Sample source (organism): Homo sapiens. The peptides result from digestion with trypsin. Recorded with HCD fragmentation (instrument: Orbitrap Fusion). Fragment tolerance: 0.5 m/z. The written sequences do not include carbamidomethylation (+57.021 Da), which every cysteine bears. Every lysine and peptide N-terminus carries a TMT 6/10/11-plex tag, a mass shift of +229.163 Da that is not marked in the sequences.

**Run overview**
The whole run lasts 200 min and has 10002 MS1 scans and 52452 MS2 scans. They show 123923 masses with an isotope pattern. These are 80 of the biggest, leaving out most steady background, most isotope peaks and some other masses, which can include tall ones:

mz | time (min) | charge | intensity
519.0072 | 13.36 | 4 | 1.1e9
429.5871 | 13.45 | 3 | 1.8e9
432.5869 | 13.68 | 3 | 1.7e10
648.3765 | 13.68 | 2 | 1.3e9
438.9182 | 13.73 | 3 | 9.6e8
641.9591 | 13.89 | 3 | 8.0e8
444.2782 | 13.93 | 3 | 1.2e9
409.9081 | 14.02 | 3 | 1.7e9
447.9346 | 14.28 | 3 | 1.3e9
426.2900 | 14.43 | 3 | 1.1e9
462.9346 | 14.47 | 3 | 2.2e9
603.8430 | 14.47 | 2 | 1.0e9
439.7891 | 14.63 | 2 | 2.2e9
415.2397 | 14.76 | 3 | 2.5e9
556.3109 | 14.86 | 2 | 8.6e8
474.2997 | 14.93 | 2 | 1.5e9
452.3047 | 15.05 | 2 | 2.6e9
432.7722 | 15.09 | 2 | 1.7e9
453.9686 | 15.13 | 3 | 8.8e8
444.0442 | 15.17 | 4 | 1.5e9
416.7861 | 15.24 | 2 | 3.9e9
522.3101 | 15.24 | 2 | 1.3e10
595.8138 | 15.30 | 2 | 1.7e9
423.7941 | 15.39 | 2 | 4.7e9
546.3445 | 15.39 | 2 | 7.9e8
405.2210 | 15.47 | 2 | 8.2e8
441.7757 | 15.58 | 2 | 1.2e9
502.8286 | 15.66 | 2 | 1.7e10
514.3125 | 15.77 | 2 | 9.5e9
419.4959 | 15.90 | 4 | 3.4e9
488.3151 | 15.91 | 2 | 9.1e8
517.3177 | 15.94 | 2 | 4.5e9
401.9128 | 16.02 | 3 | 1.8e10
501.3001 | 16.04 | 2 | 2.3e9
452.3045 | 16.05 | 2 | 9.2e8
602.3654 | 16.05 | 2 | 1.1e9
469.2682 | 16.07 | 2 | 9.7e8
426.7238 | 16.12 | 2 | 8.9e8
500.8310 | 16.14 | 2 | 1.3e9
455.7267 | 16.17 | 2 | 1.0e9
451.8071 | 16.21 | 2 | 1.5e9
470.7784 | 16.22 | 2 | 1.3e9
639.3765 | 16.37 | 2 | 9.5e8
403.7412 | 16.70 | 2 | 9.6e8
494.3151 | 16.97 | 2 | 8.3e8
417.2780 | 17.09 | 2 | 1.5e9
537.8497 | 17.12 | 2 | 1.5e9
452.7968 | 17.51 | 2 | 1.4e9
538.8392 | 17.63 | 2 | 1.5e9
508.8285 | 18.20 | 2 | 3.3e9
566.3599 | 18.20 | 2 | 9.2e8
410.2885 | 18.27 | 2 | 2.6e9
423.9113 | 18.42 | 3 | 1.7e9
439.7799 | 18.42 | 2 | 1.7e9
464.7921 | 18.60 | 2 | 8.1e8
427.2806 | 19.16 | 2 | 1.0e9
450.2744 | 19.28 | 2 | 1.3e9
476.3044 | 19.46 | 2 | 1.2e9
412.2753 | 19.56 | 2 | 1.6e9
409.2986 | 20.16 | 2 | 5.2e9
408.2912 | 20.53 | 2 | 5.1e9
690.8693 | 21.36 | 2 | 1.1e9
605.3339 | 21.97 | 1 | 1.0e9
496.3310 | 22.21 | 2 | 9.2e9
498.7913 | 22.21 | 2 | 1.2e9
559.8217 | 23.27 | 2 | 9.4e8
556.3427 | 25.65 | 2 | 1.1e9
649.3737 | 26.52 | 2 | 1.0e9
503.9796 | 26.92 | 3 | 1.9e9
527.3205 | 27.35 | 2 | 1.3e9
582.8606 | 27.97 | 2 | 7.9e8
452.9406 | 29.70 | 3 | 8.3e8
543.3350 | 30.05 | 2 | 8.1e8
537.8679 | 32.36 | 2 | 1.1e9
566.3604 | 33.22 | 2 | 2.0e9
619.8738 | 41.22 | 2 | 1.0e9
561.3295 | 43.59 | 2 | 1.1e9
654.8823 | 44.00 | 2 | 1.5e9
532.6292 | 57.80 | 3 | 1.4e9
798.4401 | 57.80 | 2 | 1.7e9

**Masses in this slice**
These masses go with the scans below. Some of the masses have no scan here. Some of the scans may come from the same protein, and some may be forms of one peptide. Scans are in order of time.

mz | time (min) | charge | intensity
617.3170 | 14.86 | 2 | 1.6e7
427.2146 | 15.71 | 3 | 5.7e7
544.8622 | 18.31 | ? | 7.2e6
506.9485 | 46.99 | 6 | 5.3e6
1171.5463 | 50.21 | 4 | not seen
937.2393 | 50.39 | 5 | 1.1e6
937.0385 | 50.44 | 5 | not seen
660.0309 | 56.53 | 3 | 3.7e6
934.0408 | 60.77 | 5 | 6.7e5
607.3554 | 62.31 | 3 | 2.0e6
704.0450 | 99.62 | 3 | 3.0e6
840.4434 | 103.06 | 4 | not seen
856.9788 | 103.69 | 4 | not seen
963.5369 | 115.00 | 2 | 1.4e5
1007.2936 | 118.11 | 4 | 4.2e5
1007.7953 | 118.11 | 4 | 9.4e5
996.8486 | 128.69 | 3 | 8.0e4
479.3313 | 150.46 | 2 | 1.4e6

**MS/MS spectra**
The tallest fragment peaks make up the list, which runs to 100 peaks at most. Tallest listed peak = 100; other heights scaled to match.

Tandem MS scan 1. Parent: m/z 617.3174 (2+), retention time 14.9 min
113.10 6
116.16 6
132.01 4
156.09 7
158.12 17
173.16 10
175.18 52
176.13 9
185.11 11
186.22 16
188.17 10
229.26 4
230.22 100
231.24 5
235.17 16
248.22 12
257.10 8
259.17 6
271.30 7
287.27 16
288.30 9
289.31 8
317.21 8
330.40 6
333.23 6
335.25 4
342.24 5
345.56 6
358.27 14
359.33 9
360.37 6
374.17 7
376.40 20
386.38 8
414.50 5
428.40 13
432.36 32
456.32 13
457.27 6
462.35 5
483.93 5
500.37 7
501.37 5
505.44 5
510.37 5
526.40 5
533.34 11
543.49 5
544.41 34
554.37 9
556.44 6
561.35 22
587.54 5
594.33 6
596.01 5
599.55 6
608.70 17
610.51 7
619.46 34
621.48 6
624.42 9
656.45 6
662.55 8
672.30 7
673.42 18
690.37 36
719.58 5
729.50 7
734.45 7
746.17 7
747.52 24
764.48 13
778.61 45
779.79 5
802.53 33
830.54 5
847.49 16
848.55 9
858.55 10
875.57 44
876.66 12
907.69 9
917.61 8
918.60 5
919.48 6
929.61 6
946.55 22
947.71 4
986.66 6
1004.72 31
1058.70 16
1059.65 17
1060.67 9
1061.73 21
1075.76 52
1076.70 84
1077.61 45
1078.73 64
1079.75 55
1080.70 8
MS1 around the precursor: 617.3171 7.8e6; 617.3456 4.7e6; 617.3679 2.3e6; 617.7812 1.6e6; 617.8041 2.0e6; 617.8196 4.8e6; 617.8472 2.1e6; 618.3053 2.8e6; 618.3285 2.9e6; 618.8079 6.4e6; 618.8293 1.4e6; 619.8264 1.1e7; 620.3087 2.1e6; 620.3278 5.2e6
Peptide call: SDEEGQALR
Confidence: 99%
From: Ras-related protein Rab-17 (RAB17, Q9H0T7)
Fragment matches:
* 175.18 = y_1 +R
* 288.30 = y_2 +L
* 359.33 = y_3 +A
* 544.41 = y_5 +GQ
* 673.42 = y_6 +E
* 802.53 = y_7 +E
* 917.61 = y_8 +D
* 317.21 = b_1 +S
* 432.36 = b_2 +D
* 561.35 = b_3 +E
* 690.37 = b_4 +E
* 747.52 = b_5 +G
* 875.57 = b_6 +Q
* 946.55 = b_7 +A
* 1059.65 = b_8 +L
* 158.12 = y_1-NH3
* 271.30 = y_2-NH3
* 342.24 = y_3-NH3
* 526.40 = y_5-H2O
* 656.45 = y_6-NH3
* 543.49 = b_3-H2O
* 729.50 = b_5-H2O
* 858.55 = b_6-NH3
* 929.61 = b_7-NH3
* 533.34 = a_3
* 847.49 = a_6
* 608.70 = precursor-H2O(2+)
* 876.66 = b_6 13C
* 947.71 = b_7 13C
* 1060.67 = b_8 13C

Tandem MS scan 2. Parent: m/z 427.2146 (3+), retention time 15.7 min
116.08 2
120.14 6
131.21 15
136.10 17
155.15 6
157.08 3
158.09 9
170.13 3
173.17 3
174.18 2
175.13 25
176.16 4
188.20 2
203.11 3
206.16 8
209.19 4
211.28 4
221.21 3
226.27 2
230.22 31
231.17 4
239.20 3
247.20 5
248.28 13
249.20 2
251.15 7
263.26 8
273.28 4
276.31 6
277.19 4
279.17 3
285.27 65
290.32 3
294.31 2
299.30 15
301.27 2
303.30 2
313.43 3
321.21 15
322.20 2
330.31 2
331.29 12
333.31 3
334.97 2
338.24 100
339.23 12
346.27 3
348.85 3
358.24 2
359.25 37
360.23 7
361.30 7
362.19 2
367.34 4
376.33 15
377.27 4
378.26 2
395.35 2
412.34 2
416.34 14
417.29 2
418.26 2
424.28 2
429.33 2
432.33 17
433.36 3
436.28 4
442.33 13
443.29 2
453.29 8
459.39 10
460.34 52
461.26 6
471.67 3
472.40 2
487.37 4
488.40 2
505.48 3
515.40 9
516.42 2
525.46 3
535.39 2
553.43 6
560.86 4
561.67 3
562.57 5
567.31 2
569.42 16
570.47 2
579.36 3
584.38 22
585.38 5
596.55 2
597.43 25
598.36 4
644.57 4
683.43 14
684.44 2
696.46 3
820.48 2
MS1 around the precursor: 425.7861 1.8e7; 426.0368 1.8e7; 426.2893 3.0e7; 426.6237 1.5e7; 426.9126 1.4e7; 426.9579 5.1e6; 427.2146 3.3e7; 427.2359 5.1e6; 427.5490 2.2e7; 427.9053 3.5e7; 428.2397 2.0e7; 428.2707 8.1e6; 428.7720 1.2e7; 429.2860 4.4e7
Peptide call: ETHVMDYR
Confidence: 99%
From: Proteasome activator complex subunit 2 (PSME2, Q9UL46)
Fragment matches:
* 175.13 = y_1 +R
* 338.24 = y_2 +Y
* 453.29 = y_3 +D
* 584.38 = y_4 +M
* 683.43 = y_5 +V
* 820.48 = y_6 +H
* 359.25 = b_1 +E
* 460.34 = b_2 +T
* 597.43 = b_3 +H
* 299.30 = b_3(2+)
* 696.46 = b_4 +V
* 158.09 = y_1-NH3
* 321.21 = y_2-NH3
* 442.33 = b_2-H2O
* 579.36 = b_3-H2O
* 331.29 = a_1
* 432.33 = a_2
* 569.42 = a_3
* 136.10 = immonium Y
* 360.23 = b_1 13C
* 443.29 = b_2-H2O 13C
* 585.38 = y_4 13C
* 598.36 = b_3 13C
* 684.44 = y_5 13C

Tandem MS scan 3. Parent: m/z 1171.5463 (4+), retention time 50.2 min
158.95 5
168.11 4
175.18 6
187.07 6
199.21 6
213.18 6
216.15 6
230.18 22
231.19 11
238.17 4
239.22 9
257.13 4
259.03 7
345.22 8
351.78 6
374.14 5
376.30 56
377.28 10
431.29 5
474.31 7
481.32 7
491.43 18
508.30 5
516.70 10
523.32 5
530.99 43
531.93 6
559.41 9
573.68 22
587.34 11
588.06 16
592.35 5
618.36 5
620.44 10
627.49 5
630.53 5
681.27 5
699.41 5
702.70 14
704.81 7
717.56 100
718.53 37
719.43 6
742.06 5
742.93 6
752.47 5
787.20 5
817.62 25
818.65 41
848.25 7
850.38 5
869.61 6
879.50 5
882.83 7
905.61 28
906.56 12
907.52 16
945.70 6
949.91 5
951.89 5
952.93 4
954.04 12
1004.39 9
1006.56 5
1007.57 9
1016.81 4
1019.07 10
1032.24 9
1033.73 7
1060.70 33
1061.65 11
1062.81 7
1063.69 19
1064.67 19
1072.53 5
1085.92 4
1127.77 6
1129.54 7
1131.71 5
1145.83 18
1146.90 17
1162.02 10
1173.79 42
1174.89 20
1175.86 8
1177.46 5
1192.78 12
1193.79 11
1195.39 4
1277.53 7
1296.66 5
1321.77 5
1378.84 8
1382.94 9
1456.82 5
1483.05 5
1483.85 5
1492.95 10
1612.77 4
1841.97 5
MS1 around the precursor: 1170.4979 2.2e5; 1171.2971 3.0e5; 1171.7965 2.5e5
Peptide call: KDDEN[+0.9840]IPM[+15.9949]ETEETHLEETTESQQNGEEGTSTPEDK selected as M+1
Confidence: 55%
Competing matches: KDDENIPM[+15.9949]ETEETHLEETTESQQN[+0.9840]GEEGTSTPEDK selected as M+1 (20%); KDDENIPM[+15.9949]ETEETHLEETTESQQNGEEGTSTPEDK selected as M+2 (10%)
From: SWI/SNF-related matrix-associated actin-dependent regulator of chromatin subfamily E member 1 (SMARCE1, Q969G3)
Fragment matches (top candidate):
* 376.30 = y_1 +K
* 491.43 = y_2 +D
* 620.44 = y_3 +E
* 717.56 = y_4 +P
* 818.65 = y_5 +T
* 905.61 = y_6 +S
* 1006.56 = y_7 +T
* 1063.69 = y_8 +G
* 1192.78 = y_9 +E
* 1321.77 = y_10 +E
* 1378.84 = y_11 +G
* 1492.95 = y_12 +N
* 702.70 = b_2 +KD
* 817.62 = b_3 +D
* 588.06 = b_6(2+) +EN[+0.9840]I
* 954.04 = b_12(2+)
* 559.41 = a_1
* 377.28 = y_1 13C
* 718.53 = y_4 13C
* 906.56 = y_6 13C
* 1193.79 = y_9 13C

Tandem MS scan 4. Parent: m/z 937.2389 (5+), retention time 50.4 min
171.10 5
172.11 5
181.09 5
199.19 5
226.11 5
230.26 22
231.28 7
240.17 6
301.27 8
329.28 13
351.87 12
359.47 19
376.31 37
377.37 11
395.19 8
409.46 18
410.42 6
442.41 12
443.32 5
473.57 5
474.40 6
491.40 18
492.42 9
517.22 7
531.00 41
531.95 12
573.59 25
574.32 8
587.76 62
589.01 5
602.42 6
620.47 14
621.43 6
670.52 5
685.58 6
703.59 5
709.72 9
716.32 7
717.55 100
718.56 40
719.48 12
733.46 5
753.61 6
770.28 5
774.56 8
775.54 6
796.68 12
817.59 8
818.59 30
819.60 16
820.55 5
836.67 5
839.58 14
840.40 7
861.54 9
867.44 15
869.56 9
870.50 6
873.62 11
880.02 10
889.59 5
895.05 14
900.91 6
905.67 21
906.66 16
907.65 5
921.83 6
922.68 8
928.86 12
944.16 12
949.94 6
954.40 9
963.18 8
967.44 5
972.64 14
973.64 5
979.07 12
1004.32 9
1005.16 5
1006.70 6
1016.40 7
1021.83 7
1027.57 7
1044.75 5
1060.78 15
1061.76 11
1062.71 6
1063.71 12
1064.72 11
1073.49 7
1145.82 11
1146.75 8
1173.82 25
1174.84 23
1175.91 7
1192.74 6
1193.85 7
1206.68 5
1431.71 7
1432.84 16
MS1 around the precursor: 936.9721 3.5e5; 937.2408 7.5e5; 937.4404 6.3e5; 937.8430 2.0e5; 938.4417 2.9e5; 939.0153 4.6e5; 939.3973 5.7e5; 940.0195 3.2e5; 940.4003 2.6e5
Peptide call: KDDEN[+0.9840]IPM[+15.9949]ETEETHLEETTESQQNGEEGTSTPEDK
Confidence: 45%
Competing matches: KDDENIPM[+15.9949]ETEETHLEETTESQQNGEEGTSTPEDK selected as M+1 (35%); KDDENIPM[+15.9949]ETEETHLEETTESQQN[+0.9840]GEEGTSTPEDK (10%)
From: SWI/SNF-related matrix-associated actin-dependent regulator of chromatin subfamily E member 1 (SMARCE1, Q969G3)
Fragment matches (top candidate):
* 376.31 = y_1 +K
* 491.40 = y_2 +D
* 620.47 = y_3 +E
* 717.55 = y_4 +P
* 818.59 = y_5 +T
* 905.67 = y_6 +S
* 1006.70 = y_7 +T
* 1063.71 = y_8 +G
* 1192.74 = y_9 +E
* 351.87 = b_2(2+) +KD
* 817.59 = b_3 +D
* 409.46 = b_3(2+)
* 774.56 = b_9(2+)
* 889.59 = b_11(2+) +TE
* 954.40 = b_12(2+) +E
* 839.58 = b_17(3+)
* 979.07 = b_21(3+)
* 602.42 = y_3-H2O
* 685.58 = b_2-NH3
* 1044.75 = b_5-NH3
* 359.47 = y_4(2+) or y_1-NH3
* 587.76 = b_6(2+) or b_1
* 377.37 = y_1 13C
* 621.43 = y_3 13C
* 718.56 = y_4 13C
* 819.60 = y_5 13C

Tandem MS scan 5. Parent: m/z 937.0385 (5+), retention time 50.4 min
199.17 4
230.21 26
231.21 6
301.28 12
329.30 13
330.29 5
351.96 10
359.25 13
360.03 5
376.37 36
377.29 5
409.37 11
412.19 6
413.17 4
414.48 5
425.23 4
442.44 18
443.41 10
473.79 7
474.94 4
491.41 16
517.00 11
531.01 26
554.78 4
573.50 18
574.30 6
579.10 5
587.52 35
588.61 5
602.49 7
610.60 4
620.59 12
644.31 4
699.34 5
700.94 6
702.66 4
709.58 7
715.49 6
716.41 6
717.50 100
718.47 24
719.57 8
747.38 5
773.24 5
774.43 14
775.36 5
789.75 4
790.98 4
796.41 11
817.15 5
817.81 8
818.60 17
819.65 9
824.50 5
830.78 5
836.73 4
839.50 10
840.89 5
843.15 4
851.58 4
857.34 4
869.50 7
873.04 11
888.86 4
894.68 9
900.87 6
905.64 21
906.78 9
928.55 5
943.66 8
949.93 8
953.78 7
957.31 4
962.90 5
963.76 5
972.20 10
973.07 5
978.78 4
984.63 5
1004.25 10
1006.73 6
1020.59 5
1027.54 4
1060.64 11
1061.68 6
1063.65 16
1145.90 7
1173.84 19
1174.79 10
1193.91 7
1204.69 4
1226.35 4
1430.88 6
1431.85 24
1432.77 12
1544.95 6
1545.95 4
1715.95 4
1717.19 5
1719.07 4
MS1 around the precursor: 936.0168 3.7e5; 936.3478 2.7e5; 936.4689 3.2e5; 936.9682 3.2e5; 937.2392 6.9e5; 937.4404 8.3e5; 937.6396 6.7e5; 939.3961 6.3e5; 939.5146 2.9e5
Peptide call: KDDENIPM[+15.9949]ETEETHLEETTESQQNGEEGTSTPEDK
Confidence: 99%
From: SWI/SNF-related matrix-associated actin-dependent regulator of chromatin subfamily E member 1 (SMARCE1, Q969G3)
Fragment matches:
* 376.37 = y_1 +K
* 491.41 = y_2 +D
* 620.59 = y_3 +E
* 717.50 = y_4 +P
* 818.60 = y_5 +T
* 905.64 = y_6 +S
* 1063.65 = y_8 +GT
* 587.52 = b_1 +K
* 702.66 = b_2 +D
* 351.96 = b_2(2+)
* 409.37 = b_3(2+) +D
* 1060.64 = b_5 +EN
* 531.01 = b_5(2+)
* 1173.84 = b_6 +I
* 709.58 = b_8(2+) +PM[+15.9949]
* 824.50 = b_10(2+) +ET
* 1004.25 = b_13(2+) +EET
* 839.50 = b_17(3+)
* 873.04 = b_18(3+) +T
* 602.49 = y_3-H2O
* 928.55 = b_4-H2O
* 359.25 = y_4(2+) or y_1-NH3
* 377.29 = y_1 13C
* 588.61 = b_1 13C
* 718.47 = y_4 13C
* 819.65 = y_5 13C
* 906.78 = y_6 13C
* 1061.68 = b_5 13C
* 1174.79 = b_6 13C

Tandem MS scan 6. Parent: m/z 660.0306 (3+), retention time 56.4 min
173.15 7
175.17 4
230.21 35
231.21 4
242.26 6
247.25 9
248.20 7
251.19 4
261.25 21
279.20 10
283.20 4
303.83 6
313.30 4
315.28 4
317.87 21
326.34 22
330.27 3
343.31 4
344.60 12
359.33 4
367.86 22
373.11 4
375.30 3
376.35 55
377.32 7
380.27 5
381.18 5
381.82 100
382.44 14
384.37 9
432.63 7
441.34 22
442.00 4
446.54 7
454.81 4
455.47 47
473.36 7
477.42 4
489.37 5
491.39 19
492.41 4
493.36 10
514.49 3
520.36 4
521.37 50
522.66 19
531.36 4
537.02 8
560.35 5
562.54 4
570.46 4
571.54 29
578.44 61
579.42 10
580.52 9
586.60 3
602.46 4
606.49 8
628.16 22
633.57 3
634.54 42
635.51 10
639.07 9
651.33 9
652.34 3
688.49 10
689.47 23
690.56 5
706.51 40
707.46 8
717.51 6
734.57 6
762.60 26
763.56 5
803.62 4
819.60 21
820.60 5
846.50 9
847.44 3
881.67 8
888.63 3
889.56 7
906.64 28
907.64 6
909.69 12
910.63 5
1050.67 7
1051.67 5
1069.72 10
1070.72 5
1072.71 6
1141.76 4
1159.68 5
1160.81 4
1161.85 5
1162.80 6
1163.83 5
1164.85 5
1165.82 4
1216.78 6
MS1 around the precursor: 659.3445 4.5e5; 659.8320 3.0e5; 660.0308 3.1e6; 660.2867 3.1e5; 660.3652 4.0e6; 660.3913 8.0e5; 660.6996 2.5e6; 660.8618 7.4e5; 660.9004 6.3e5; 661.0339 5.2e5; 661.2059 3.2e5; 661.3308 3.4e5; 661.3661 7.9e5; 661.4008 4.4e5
Peptide call: PGHLQFYSLQSDK
Confidence: 99%
From: WD repeat-containing protein 75 (WDR75, Q8IWA0)
Fragment matches:
* 376.35 = y_1 +K
* 491.39 = y_2 +D
* 578.44 = y_3 +S
* 706.51 = y_4 +Q
* 819.60 = y_5 +L
* 906.64 = y_6 +S
* 1069.72 = y_7 +Y
* 1216.78 = y_8 +F
* 384.37 = b_2 +PG
* 521.37 = b_3 +H
* 261.25 = b_3(2+)
* 634.54 = b_4 +L
* 317.87 = b_4(2+)
* 762.60 = b_5 +Q
* 381.82 = b_5(2+)
* 909.69 = b_6 +F
* 455.47 = b_6(2+)
* 1072.71 = b_7 +Y
* 537.02 = b_7(2+)
* 1159.68 = b_8 +S
* 359.33 = y_1-NH3
* 473.36 = y_2-H2O
* 688.49 = y_4-H2O
* 689.47 = y_4-NH3
* 888.63 = y_6-H2O
* 1141.76 = b_8-H2O
* 571.54 = b_8-H2O(2+)
* 628.16 = b_9-H2O(2+)
* 493.36 = a_3
* 377.32 = y_1 13C
* 492.41 = y_2 13C
* 579.42 = y_3 13C
* 635.51 = b_4 13C
* 690.56 = y_4-NH3 13C
* 707.46 = y_4 13C
* 763.56 = b_5 13C
* 820.60 = y_5 13C
* 907.64 = y_6 13C
* 910.63 = b_6 13C
* 1070.72 = y_7 13C
* 1160.81 = b_8 13C

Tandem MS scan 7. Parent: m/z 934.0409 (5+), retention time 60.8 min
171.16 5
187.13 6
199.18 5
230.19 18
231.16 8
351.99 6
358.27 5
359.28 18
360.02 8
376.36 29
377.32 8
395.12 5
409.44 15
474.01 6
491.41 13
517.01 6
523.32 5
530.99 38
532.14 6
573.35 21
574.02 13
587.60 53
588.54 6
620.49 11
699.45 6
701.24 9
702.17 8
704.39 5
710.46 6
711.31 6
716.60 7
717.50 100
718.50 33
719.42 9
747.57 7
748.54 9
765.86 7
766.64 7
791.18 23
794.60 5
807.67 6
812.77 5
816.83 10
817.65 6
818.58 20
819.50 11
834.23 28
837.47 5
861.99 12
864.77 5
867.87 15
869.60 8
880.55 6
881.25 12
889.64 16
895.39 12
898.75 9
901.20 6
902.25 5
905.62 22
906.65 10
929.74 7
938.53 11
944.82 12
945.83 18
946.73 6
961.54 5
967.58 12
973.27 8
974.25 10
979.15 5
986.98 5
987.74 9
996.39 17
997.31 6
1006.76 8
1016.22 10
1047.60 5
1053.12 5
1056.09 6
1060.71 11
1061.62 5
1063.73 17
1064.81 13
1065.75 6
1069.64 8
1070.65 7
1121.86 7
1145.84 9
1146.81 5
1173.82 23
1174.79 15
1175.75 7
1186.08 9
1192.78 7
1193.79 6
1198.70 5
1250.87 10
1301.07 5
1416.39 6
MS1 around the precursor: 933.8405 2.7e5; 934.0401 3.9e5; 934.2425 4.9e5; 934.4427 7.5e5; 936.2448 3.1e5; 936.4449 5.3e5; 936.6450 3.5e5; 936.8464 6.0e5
Compared with scan 5, the neutral mass is about 14.99 Da lighter. The peaks in common include scan 5's b_3(2+), y_1, y_2, y_3, y_4, y_5, y_6 and y_8. Moved by the same mass, divided by the ion's charge: that scan's b_17(3+) to 834.23.
Peptide call: KDDEN[+0.9840]IPMETEETHLEETTESQQNGEEGTSTPEDK
Confidence: 60%
Competing matches: KDDENIPMETEETHLEETTESQQNGEEGTSTPEDK selected as M+1 (25%)
From: SWI/SNF-related matrix-associated actin-dependent regulator of chromatin subfamily E member 1 (SMARCE1, Q969G3), if the peptide is right
Fragment matches (top candidate):
* 376.36 = y_1 +K
* 491.41 = y_2 +D
* 620.49 = y_3 +E
* 717.50 = y_4 +P
* 818.58 = y_5 +T
* 905.62 = y_6 +S
* 1006.76 = y_7 +T
* 1063.73 = y_8 +G
* 1192.78 = y_9 +E
* 587.60 = b_1 +K
* 351.99 = b_2(2+) +D
* 409.44 = b_3(2+) +D
* 474.01 = b_4(2+) +E
* 1121.86 = b_15(2+)
* 1250.87 = b_17(2+) +EE
* 834.23 = b_17(3+)
* 1416.39 = b_20(2+) +TTE
* 944.82 = b_20(3+)
* 699.45 = y_4-H2O
* 359.28 = y_4(2+) or y_1-NH3
* 377.32 = y_1 13C
* 588.54 = b_1 13C
* 718.50 = y_4 13C
* 819.50 = y_5 13C
* 906.65 = y_6 13C
* 1064.81 = y_8 13C
* 1193.79 = y_9 13C

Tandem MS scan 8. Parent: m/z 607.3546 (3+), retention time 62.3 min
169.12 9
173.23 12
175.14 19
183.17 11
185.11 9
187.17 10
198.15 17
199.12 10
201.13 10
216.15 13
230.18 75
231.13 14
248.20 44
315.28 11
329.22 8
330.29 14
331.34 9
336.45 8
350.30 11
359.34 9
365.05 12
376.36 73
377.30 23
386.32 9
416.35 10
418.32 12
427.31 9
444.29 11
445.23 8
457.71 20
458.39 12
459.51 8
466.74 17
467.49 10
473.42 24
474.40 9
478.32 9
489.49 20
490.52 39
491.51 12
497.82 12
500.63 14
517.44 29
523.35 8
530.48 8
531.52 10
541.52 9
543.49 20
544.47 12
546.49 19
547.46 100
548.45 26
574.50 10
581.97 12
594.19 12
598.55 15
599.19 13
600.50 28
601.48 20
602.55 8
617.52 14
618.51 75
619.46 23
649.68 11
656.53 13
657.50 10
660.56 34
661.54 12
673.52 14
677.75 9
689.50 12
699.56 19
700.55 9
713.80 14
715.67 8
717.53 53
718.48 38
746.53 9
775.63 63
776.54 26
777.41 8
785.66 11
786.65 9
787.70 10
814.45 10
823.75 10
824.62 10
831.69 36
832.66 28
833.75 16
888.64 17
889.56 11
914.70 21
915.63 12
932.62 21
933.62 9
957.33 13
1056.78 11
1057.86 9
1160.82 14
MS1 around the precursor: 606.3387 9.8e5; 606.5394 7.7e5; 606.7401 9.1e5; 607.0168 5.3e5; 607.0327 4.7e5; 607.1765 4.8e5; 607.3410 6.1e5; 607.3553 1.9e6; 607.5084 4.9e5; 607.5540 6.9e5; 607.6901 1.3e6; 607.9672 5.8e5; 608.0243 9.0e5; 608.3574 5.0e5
Peptide call: STVTVNTIDLGNK
Confidence: 99%
From: Inositol 1,4,5-trisphosphate-gated calcium channel ITPR2 (ITPR2, Q14571)
Fragment matches:
* 376.36 = y_1 +K
* 490.52 = y_2 +N
* 547.46 = y_3 +G
* 660.56 = y_4 +L
* 775.63 = y_5 +D
* 888.64 = y_6 +I
* 418.32 = b_2 +ST
* 517.44 = b_3 +V
* 618.51 = b_4 +T
* 717.53 = b_5 +V
* 831.69 = b_6 +N
* 416.35 = b_6(2+)
* 932.62 = b_7 +T
* 523.35 = b_8(2+) +I
* 1160.82 = b_9 +D
* 473.42 = y_2-NH3
* 600.50 = b_4-H2O
* 699.56 = b_5-H2O
* 489.49 = a_3
* 359.34 = y_1-NH3 or b_5(2+)
* 377.30 = y_1 13C
* 474.40 = y_2-NH3 13C
* 491.51 = y_2 13C
* 548.45 = y_3 13C
* 619.46 = b_4 13C
* 661.54 = y_4 13C
* 700.55 = b_5-H2O 13C
* 776.54 = y_5 13C
* 889.56 = y_6 13C
* 933.62 = b_7 13C

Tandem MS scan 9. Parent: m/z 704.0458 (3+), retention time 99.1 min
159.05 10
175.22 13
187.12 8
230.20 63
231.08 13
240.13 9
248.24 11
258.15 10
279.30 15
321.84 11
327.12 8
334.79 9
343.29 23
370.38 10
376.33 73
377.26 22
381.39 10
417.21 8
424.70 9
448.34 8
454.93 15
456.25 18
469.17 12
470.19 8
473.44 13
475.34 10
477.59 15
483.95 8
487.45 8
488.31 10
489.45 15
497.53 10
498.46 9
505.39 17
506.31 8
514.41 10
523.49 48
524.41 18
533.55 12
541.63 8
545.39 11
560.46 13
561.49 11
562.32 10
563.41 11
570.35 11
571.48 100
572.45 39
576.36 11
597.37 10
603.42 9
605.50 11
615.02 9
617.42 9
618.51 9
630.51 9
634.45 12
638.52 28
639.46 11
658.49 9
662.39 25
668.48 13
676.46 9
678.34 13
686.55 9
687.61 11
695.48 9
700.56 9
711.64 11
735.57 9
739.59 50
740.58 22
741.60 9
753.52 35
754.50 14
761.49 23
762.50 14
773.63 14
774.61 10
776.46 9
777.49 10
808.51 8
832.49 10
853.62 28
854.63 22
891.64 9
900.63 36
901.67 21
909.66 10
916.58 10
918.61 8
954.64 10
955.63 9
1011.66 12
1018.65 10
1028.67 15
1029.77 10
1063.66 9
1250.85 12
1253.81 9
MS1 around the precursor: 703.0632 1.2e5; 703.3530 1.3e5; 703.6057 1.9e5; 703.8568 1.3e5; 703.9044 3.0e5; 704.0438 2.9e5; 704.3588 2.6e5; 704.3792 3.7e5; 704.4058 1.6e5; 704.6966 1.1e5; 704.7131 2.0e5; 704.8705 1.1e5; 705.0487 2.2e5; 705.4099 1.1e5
Peptide call: LLDPANTQQFDDFK
Confidence: 99%
From: GATOR2 complex protein WDR59 (WDR59, Q6PJI9)
Fragment matches:
* 376.33 = y_1 +K
* 523.49 = y_2 +F
* 638.52 = y_3 +D
* 753.52 = y_4 +D
* 900.63 = y_5 +F
* 1028.67 = y_6 +Q
* 686.55 = y_9(2+) +NTQ
* 343.29 = b_1 +L
* 571.48 = b_3 +LD
* 668.48 = b_4 +P
* 739.59 = b_5 +A
* 853.62 = b_6 +N
* 954.64 = b_7 +T
* 1011.66 = y_6-NH3
* 377.26 = y_1 13C
* 524.41 = y_2 13C
* 572.45 = b_3 13C
* 639.46 = y_3 13C
* 740.58 = b_5 13C
* 754.50 = y_4 13C
* 901.67 = y_5 13C
* 1029.77 = y_6 13C

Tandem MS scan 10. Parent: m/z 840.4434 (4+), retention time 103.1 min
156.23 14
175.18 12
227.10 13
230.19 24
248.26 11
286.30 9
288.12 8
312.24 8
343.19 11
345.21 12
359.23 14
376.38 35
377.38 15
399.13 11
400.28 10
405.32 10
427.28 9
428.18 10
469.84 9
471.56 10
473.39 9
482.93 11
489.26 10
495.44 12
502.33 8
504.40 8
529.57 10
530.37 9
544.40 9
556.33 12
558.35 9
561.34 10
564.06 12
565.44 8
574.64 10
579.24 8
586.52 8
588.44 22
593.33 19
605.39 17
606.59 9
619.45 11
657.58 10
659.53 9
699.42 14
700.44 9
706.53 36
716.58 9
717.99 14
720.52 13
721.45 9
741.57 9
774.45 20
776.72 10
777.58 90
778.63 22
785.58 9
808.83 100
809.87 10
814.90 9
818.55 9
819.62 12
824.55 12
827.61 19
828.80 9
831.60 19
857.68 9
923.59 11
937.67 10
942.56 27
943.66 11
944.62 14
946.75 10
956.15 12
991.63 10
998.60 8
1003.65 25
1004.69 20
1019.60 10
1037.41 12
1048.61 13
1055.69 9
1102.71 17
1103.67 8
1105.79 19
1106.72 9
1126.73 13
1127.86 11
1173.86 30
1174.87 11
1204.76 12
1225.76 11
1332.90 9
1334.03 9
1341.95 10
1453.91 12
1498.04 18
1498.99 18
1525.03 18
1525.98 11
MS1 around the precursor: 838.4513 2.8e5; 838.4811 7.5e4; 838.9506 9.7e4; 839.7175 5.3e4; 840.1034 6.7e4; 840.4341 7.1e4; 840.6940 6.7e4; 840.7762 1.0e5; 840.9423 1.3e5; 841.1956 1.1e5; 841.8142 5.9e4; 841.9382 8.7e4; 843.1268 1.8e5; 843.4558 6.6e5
Peptide call: ESFLAPSSGVQPTLAM[+15.9949]PNIAVGQNVTVTER
Confidence: 99%
From: Desmoglein-2 (DSG2, Q14126)
Fragment matches:
* 175.18 = y_1 +R
* 405.32 = y_3 +TE
* 504.40 = y_4 +V
* 605.39 = y_5 +T
* 818.55 = y_7 +NV
* 946.75 = y_8 +Q
* 1003.65 = y_9 +G
* 1102.71 = y_10 +V
* 1173.86 = y_11 +A
* 1498.04 = y_14 +PNI
* 359.23 = b_1 +E
* 593.33 = b_3 +SF
* 706.53 = b_4 +L
* 777.58 = b_5 +A
* 1048.61 = b_8 +PSS
* 1105.79 = b_9 +G
* 1204.76 = b_10 +V
* 1332.90 = b_11 +Q
* 1037.41 = b_18(2+)
* 286.30 = y_2-H2O
* 588.44 = y_5-NH3
* 565.44 = a_3
* 606.59 = y_5 13C
* 778.63 = b_5 13C
* 1004.69 = y_9 13C
* 1103.67 = y_10 13C
* 1106.72 = b_9 13C
* 1174.87 = y_11 13C
* 1334.03 = b_11 13C
* 1498.99 = y_14 13C

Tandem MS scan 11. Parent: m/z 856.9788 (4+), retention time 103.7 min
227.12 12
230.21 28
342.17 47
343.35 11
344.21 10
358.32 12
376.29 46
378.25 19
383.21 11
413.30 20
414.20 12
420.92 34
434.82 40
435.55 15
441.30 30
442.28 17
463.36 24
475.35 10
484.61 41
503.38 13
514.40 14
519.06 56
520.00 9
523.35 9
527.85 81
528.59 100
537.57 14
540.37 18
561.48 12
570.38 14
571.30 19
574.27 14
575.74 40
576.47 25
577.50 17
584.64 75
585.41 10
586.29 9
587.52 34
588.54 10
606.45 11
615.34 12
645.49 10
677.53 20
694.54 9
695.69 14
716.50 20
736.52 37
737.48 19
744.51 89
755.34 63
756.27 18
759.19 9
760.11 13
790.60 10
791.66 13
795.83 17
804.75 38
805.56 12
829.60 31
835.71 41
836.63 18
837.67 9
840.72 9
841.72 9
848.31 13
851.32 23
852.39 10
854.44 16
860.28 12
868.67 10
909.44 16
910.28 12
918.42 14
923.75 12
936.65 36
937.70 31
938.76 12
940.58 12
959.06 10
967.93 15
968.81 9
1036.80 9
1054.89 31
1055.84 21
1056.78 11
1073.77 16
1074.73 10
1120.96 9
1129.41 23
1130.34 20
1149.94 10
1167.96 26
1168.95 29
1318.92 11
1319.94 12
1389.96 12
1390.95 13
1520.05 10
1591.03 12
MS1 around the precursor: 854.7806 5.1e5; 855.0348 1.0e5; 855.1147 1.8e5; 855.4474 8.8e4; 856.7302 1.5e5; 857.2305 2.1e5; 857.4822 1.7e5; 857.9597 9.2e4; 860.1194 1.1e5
Peptide call: KPALVSIPEDVVQAEAGGMHTVCLSK selected as M+1
Confidence: 70%
Competing matches: KPALVSIPEDVVQ[+0.9840]AEAGGMHTVCLSK (15%)
From: Regulator of chromosome condensation (RCC1, P18754)
Fragment matches (top candidate):
* 376.29 = y_1 +K
* 463.36 = y_2 +S
* 576.47 = y_3 +L
* 736.52 = y_4 +C
* 835.71 = y_5 +V
* 936.65 = y_6 +T
* 1073.77 = y_7 +H
* 537.57 = y_7(2+)
* 1318.92 = y_10 +GGM
* 1389.96 = y_11 +A
* 695.69 = y_11(2+)
* 760.11 = y_12(2+) +E
* 1129.41 = y_19(2+)
* 587.52 = b_1 +K
* 868.67 = b_4 +PAL
* 434.82 = b_4(2+)
* 967.93 = b_5 +V
* 484.61 = b_5(2+)
* 1054.89 = b_6 +S
* 527.85 = b_6(2+)
* 1167.96 = b_7 +I
* 584.64 = b_7(2+)
* 755.34 = b_10(2+) +PED
* 804.75 = b_11(2+) +V
* 918.42 = b_13(2+) +VQ
* 358.32 = y_1-H2O
* 1036.80 = b_6-H2O
* 1149.94 = b_7-H2O
* 1591.03 = b_11-NH3
* 588.54 = b_1 13C
* 737.48 = y_4 13C
* 836.63 = y_5 13C
* 968.81 = b_5 13C
* 1055.84 = b_6 13C
* 1074.73 = y_7 13C
* 1390.95 = y_11 13C

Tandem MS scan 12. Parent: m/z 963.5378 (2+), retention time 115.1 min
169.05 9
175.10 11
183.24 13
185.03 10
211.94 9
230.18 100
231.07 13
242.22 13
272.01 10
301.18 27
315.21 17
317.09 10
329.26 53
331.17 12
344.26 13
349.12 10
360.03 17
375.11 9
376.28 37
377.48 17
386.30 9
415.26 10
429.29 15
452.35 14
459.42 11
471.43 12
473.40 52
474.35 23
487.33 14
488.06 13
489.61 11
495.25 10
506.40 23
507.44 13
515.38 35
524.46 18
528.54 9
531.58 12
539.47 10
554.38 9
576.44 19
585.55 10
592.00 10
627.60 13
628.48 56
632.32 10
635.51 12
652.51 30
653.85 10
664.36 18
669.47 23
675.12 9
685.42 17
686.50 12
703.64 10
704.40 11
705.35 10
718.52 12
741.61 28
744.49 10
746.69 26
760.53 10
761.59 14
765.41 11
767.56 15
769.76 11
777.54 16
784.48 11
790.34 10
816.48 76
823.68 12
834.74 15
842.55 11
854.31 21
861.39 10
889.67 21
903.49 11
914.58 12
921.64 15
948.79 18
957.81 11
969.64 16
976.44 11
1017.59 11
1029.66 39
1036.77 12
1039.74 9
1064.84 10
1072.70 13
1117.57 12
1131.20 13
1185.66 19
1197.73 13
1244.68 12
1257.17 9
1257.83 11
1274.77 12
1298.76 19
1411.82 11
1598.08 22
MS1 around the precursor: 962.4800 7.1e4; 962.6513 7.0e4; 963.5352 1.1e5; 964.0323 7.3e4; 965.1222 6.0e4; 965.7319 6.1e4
Peptide call: VWILTDDSDIYK
Confidence: 99%
From: WD repeat-containing protein 75 (WDR75, Q8IWA0)
Fragment matches:
* 376.28 = y_1 +K
* 539.47 = y_2 +Y
* 652.51 = y_3 +I
* 767.56 = y_4 +D
* 969.64 = y_6 +DS
* 1185.66 = y_8 +TD
* 1298.76 = y_9 +L
* 1411.82 = y_10 +I
* 329.26 = b_1 +V
* 515.38 = b_2 +W
* 628.48 = b_3 +I
* 741.61 = b_4 +L
* 842.55 = b_5 +T
* 1072.70 = b_7 +DD
* 1274.77 = b_9 +SD
* 635.51 = y_3-NH3
* 487.33 = a_2

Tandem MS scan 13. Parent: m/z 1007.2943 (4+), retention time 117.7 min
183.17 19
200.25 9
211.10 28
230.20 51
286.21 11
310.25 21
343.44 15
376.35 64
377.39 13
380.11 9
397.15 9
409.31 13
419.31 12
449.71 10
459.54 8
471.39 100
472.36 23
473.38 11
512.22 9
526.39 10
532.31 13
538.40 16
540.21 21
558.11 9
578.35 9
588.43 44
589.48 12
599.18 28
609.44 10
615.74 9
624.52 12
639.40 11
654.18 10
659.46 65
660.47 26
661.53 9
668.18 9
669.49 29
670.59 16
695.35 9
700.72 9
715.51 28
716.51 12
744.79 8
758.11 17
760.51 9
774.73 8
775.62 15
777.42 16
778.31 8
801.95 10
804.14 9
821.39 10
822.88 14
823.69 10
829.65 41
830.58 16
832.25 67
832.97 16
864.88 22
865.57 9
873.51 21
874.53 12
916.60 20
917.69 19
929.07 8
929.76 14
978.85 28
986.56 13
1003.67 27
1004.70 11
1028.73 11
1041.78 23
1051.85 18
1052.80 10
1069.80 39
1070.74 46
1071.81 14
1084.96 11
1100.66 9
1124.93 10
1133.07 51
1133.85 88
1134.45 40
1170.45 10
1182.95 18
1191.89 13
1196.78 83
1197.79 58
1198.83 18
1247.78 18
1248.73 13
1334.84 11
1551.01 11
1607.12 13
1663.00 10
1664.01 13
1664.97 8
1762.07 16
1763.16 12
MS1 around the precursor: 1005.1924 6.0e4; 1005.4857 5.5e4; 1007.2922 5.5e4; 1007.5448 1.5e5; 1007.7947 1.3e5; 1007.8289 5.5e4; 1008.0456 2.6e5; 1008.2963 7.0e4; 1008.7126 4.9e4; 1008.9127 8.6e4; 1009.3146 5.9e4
Peptide call: LQPFNSSEDSTNLVPLVVESSKPPEVDAPDK
Confidence: 99%
From: Soluble lamin-associated protein of 75 kDa (FAM169A, Q9Y6X4)
Fragment matches:
* 376.35 = y_1 +K
* 588.43 = y_3 +PD
* 659.46 = y_4 +A
* 873.51 = y_6 +VD
* 1196.78 = y_9 +PPE
* 929.07 = y_13(2+)
* 978.85 = y_14(2+) +V
* 1084.96 = y_16(2+) +LV
* 1133.07 = y_17(2+) +P
* 1182.95 = y_18(2+) +V
* 343.44 = b_1 +L
* 471.39 = b_2 +Q
* 715.51 = b_4 +PF
* 829.65 = b_5 +N
* 916.60 = b_6 +S
* 1003.67 = b_7 +S
* 1247.78 = b_9 +ED
* 1334.84 = b_10 +S
* 1663.00 = b_13 +TNL
* 832.25 = b_13(2+)
* 1762.07 = b_14 +V
* 864.88 = y_20(3+) or y_12(2+)
* 986.56 = b_16(2+) or b_7-NH3
* 377.39 = y_1 13C
* 472.36 = b_2 13C
* 589.48 = y_3 13C
* 660.47 = y_4 13C
* 716.51 = b_4 13C
* 830.58 = b_5 13C
* 874.53 = y_6 13C
* 1004.70 = b_7 13C
* 1197.79 = y_9 13C
* 1248.73 = b_9 13C
* 1664.01 = b_13 13C
* 1763.16 = b_14 13C

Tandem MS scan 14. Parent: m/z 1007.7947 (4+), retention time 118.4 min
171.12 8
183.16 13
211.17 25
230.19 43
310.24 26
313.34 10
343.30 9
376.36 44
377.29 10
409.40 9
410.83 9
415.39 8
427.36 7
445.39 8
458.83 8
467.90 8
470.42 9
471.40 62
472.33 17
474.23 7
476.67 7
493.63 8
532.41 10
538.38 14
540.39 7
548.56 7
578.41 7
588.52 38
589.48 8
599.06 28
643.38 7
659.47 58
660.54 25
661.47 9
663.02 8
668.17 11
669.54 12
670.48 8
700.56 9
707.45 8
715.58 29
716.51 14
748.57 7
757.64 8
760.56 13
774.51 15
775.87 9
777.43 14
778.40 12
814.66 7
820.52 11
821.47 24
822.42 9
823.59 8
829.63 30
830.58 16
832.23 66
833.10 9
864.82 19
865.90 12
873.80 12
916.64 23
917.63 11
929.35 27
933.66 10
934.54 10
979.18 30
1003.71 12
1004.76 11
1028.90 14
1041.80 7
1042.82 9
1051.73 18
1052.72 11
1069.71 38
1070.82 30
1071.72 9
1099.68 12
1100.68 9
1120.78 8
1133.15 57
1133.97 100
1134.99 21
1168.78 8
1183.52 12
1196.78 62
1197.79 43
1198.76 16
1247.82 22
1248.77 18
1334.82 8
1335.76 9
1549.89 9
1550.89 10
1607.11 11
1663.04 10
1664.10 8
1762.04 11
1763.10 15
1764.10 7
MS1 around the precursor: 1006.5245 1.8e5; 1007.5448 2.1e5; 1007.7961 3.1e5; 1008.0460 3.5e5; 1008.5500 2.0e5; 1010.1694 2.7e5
Peptide call: LQPFNSSEDSTNLVPLVVESSKPPEVDAPDK selected as M+2
Confidence: 90%
Competing matches: LQPFNSSEDSTN[+0.9840]LVPLVVESSKPPEVDAPDK selected as M+1 (5%)
From: Soluble lamin-associated protein of 75 kDa (FAM169A, Q9Y6X4)
Fragment matches (top candidate):
* 376.36 = y_1 +K
* 588.52 = y_3 +PD
* 659.47 = y_4 +A
* 774.51 = y_5 +D
* 1099.68 = y_8 +PEV
* 1196.78 = y_9 +P
* 599.06 = y_9(2+)
* 929.35 = y_13(2+)
* 1133.15 = y_17(2+)
* 343.30 = b_1 +L
* 471.40 = b_2 +Q
* 715.58 = b_4 +PF
* 829.63 = b_5 +N
* 415.39 = b_5(2+)
* 916.64 = b_6 +S
* 1003.71 = b_7 +S
* 1247.82 = b_9 +ED
* 1334.82 = b_10 +S
* 1549.89 = b_12 +TN
* 1663.04 = b_13 +L
* 832.23 = b_13(2+)
* 1762.04 = b_14 +V
* 540.39 = a_3
* 864.82 = y_12(2+) or y_20(3+)
* 377.29 = y_1 13C
* 472.33 = b_2 13C
* 589.48 = y_3 13C
* 660.54 = y_4 13C
* 716.51 = b_4 13C
* 830.58 = b_5 13C
* 917.63 = b_6 13C
* 1100.68 = y_8 13C
* 1197.79 = y_9 13C
* 1248.77 = b_9 13C
* 1664.10 = b_13 13C

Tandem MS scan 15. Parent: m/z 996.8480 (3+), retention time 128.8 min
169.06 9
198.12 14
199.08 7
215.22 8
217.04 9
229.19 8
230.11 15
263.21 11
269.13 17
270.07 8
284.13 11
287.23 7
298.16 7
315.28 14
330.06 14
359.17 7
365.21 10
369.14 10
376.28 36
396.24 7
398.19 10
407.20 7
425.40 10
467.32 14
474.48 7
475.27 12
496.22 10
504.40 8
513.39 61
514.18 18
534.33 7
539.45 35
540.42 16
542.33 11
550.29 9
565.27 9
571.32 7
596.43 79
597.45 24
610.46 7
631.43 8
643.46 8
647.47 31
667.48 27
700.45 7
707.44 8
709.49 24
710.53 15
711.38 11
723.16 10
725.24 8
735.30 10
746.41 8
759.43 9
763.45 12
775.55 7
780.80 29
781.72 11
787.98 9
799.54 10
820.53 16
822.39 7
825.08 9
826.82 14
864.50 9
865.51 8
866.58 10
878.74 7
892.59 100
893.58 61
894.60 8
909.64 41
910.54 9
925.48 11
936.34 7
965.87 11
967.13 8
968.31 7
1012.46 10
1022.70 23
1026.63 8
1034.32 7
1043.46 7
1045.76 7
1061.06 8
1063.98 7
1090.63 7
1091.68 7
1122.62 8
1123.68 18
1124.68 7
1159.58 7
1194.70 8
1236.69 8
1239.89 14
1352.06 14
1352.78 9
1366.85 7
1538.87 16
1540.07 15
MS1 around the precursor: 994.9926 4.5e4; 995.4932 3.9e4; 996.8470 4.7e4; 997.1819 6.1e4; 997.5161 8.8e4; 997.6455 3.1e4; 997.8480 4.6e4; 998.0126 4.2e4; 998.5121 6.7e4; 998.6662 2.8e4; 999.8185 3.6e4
Peptide call: GPEPGPQPTM[+15.9949]EGDVLDTLEALGYK
Confidence: 99%
From: Protein FAM98B (FAM98B, Q52LJ0)
Fragment matches:
* 376.28 = y_1 +K
* 539.45 = y_2 +Y
* 596.43 = y_3 +G
* 709.49 = y_4 +L
* 909.64 = y_6 +EA
* 1022.70 = y_7 +L
* 1123.68 = y_8 +T
* 287.23 = b_1 +G
* 513.39 = b_3 +PE
* 610.46 = b_4 +P
* 667.48 = b_5 +G
* 892.59 = b_7 +PQ
* 1090.63 = b_9 +PT
* 1366.85 = b_11 +M[+15.9949]E
* 1538.87 = b_13 +GD
* 746.41 = b_6-H2O
* 1352.06 = y_23(2+) or y_10
* 540.42 = y_2 13C
* 597.45 = y_3 13C
* 893.58 = b_7 13C
* 910.54 = y_6 13C
* 1124.68 = y_8 13C
* 1540.07 = b_13 13C

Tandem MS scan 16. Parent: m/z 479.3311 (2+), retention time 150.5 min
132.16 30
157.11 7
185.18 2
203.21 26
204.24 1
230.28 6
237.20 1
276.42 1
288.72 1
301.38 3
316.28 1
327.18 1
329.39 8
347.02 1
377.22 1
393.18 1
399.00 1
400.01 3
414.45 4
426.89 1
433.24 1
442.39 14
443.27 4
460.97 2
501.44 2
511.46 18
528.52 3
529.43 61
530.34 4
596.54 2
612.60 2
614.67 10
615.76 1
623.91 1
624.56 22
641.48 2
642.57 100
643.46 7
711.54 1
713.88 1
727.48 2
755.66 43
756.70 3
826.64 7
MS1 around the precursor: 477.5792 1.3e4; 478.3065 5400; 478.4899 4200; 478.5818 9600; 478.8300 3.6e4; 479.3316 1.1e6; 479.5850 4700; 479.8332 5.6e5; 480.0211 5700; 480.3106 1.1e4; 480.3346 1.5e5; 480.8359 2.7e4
Peptide call: VLSLLAL
Confidence: 30%
Competing matches: VLSILAI (30%); VLSLLAI (30%)
From: Proteasome activator complex subunit 2 (PSME2, Q9UL46) (or a close relative)
Fragment matches (top candidate):
* 132.16 = y_1 +L
* 203.21 = y_2 +A
* 316.28 = y_3 +L
* 329.39 = b_1 +V
* 442.39 = b_2 +L
* 529.43 = b_3 +S
* 642.57 = b_4 +L
* 755.66 = b_5 +L
* 826.64 = b_6 +A
* 511.46 = b_3-H2O
* 624.56 = b_4-H2O
* 301.38 = a_1
* 414.45 = a_2
* 501.44 = a_3
* 443.27 = b_2 13C
* 530.34 = b_3 13C
* 643.46 = b_4 13C
* 756.70 = b_5 13C

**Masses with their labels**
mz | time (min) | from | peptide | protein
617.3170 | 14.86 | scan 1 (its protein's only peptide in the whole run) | SDEEGQALR | RAB17 (rests on one peptide)
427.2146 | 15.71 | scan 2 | ETHVMDYR | PSME2
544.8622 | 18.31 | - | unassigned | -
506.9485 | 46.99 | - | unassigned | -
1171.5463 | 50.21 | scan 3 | KDDEN[+0.9840]IPM[+15.9949]ETEETHLEETTESQQNGEEGTSTPEDK selected as M+1 (uncertain) | SMARCE1
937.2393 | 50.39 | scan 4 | KDDEN[+0.9840]IPM[+15.9949]ETEETHLEETTESQQNGEEGTSTPEDK (modification uncertain) | SMARCE1
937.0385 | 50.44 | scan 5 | KDDENIPM[+15.9949]ETEETHLEETTESQQNGEEGTSTPEDK | SMARCE1
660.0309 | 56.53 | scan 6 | PGHLQFYSLQSDK | WDR75
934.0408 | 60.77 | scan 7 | KDDEN[+0.9840]IPMETEETHLEETTESQQNGEEGTSTPEDK (uncertain) | SMARCE1, if the peptide is right
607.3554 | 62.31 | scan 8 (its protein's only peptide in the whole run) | STVTVNTIDLGNK | ITPR2 (rests on one peptide)
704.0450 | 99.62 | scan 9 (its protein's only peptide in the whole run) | LLDPANTQQFDDFK | WDR59 (rests on one peptide)
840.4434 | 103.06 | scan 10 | ESFLAPSSGVQPTLAM[+15.9949]PNIAVGQNVTVTER | DSG2
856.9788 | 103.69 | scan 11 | KPALVSIPEDVVQAEAGGMHTVCLSK selected as M+1 (uncertain) | RCC1
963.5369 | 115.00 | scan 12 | VWILTDDSDIYK | WDR75
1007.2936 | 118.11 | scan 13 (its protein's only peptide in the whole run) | LQPFNSSEDSTNLVPLVVESSKPPEVDAPDK | FAM169A (rests on one peptide)
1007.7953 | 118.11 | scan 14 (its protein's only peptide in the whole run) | LQPFNSSEDSTNLVPLVVESSKPPEVDAPDK selected as M+2 | FAM169A (rests on one peptide)
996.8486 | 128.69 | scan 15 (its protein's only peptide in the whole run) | GPEPGPQPTM[+15.9949]EGDVLDTLEALGYK | FAM98B (rests on one peptide)
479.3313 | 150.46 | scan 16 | VLSLLAL (I or L uncertain) | PSME2 (or a close relative)

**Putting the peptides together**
- Scans 2 and 16: 2 peptides of Proteasome activator complex subunit 2 (PSME2, Q9UL46). These scans cover residues 100-106 and 181-188 of its 239 residues. 1 of the peptides could also come from a close relative.
- Scans 6 and 12: 2 peptides of WD repeat-containing protein 75 (WDR75, Q8IWA0). These scans cover residues 355-367 and 472-483 of its 830 residues.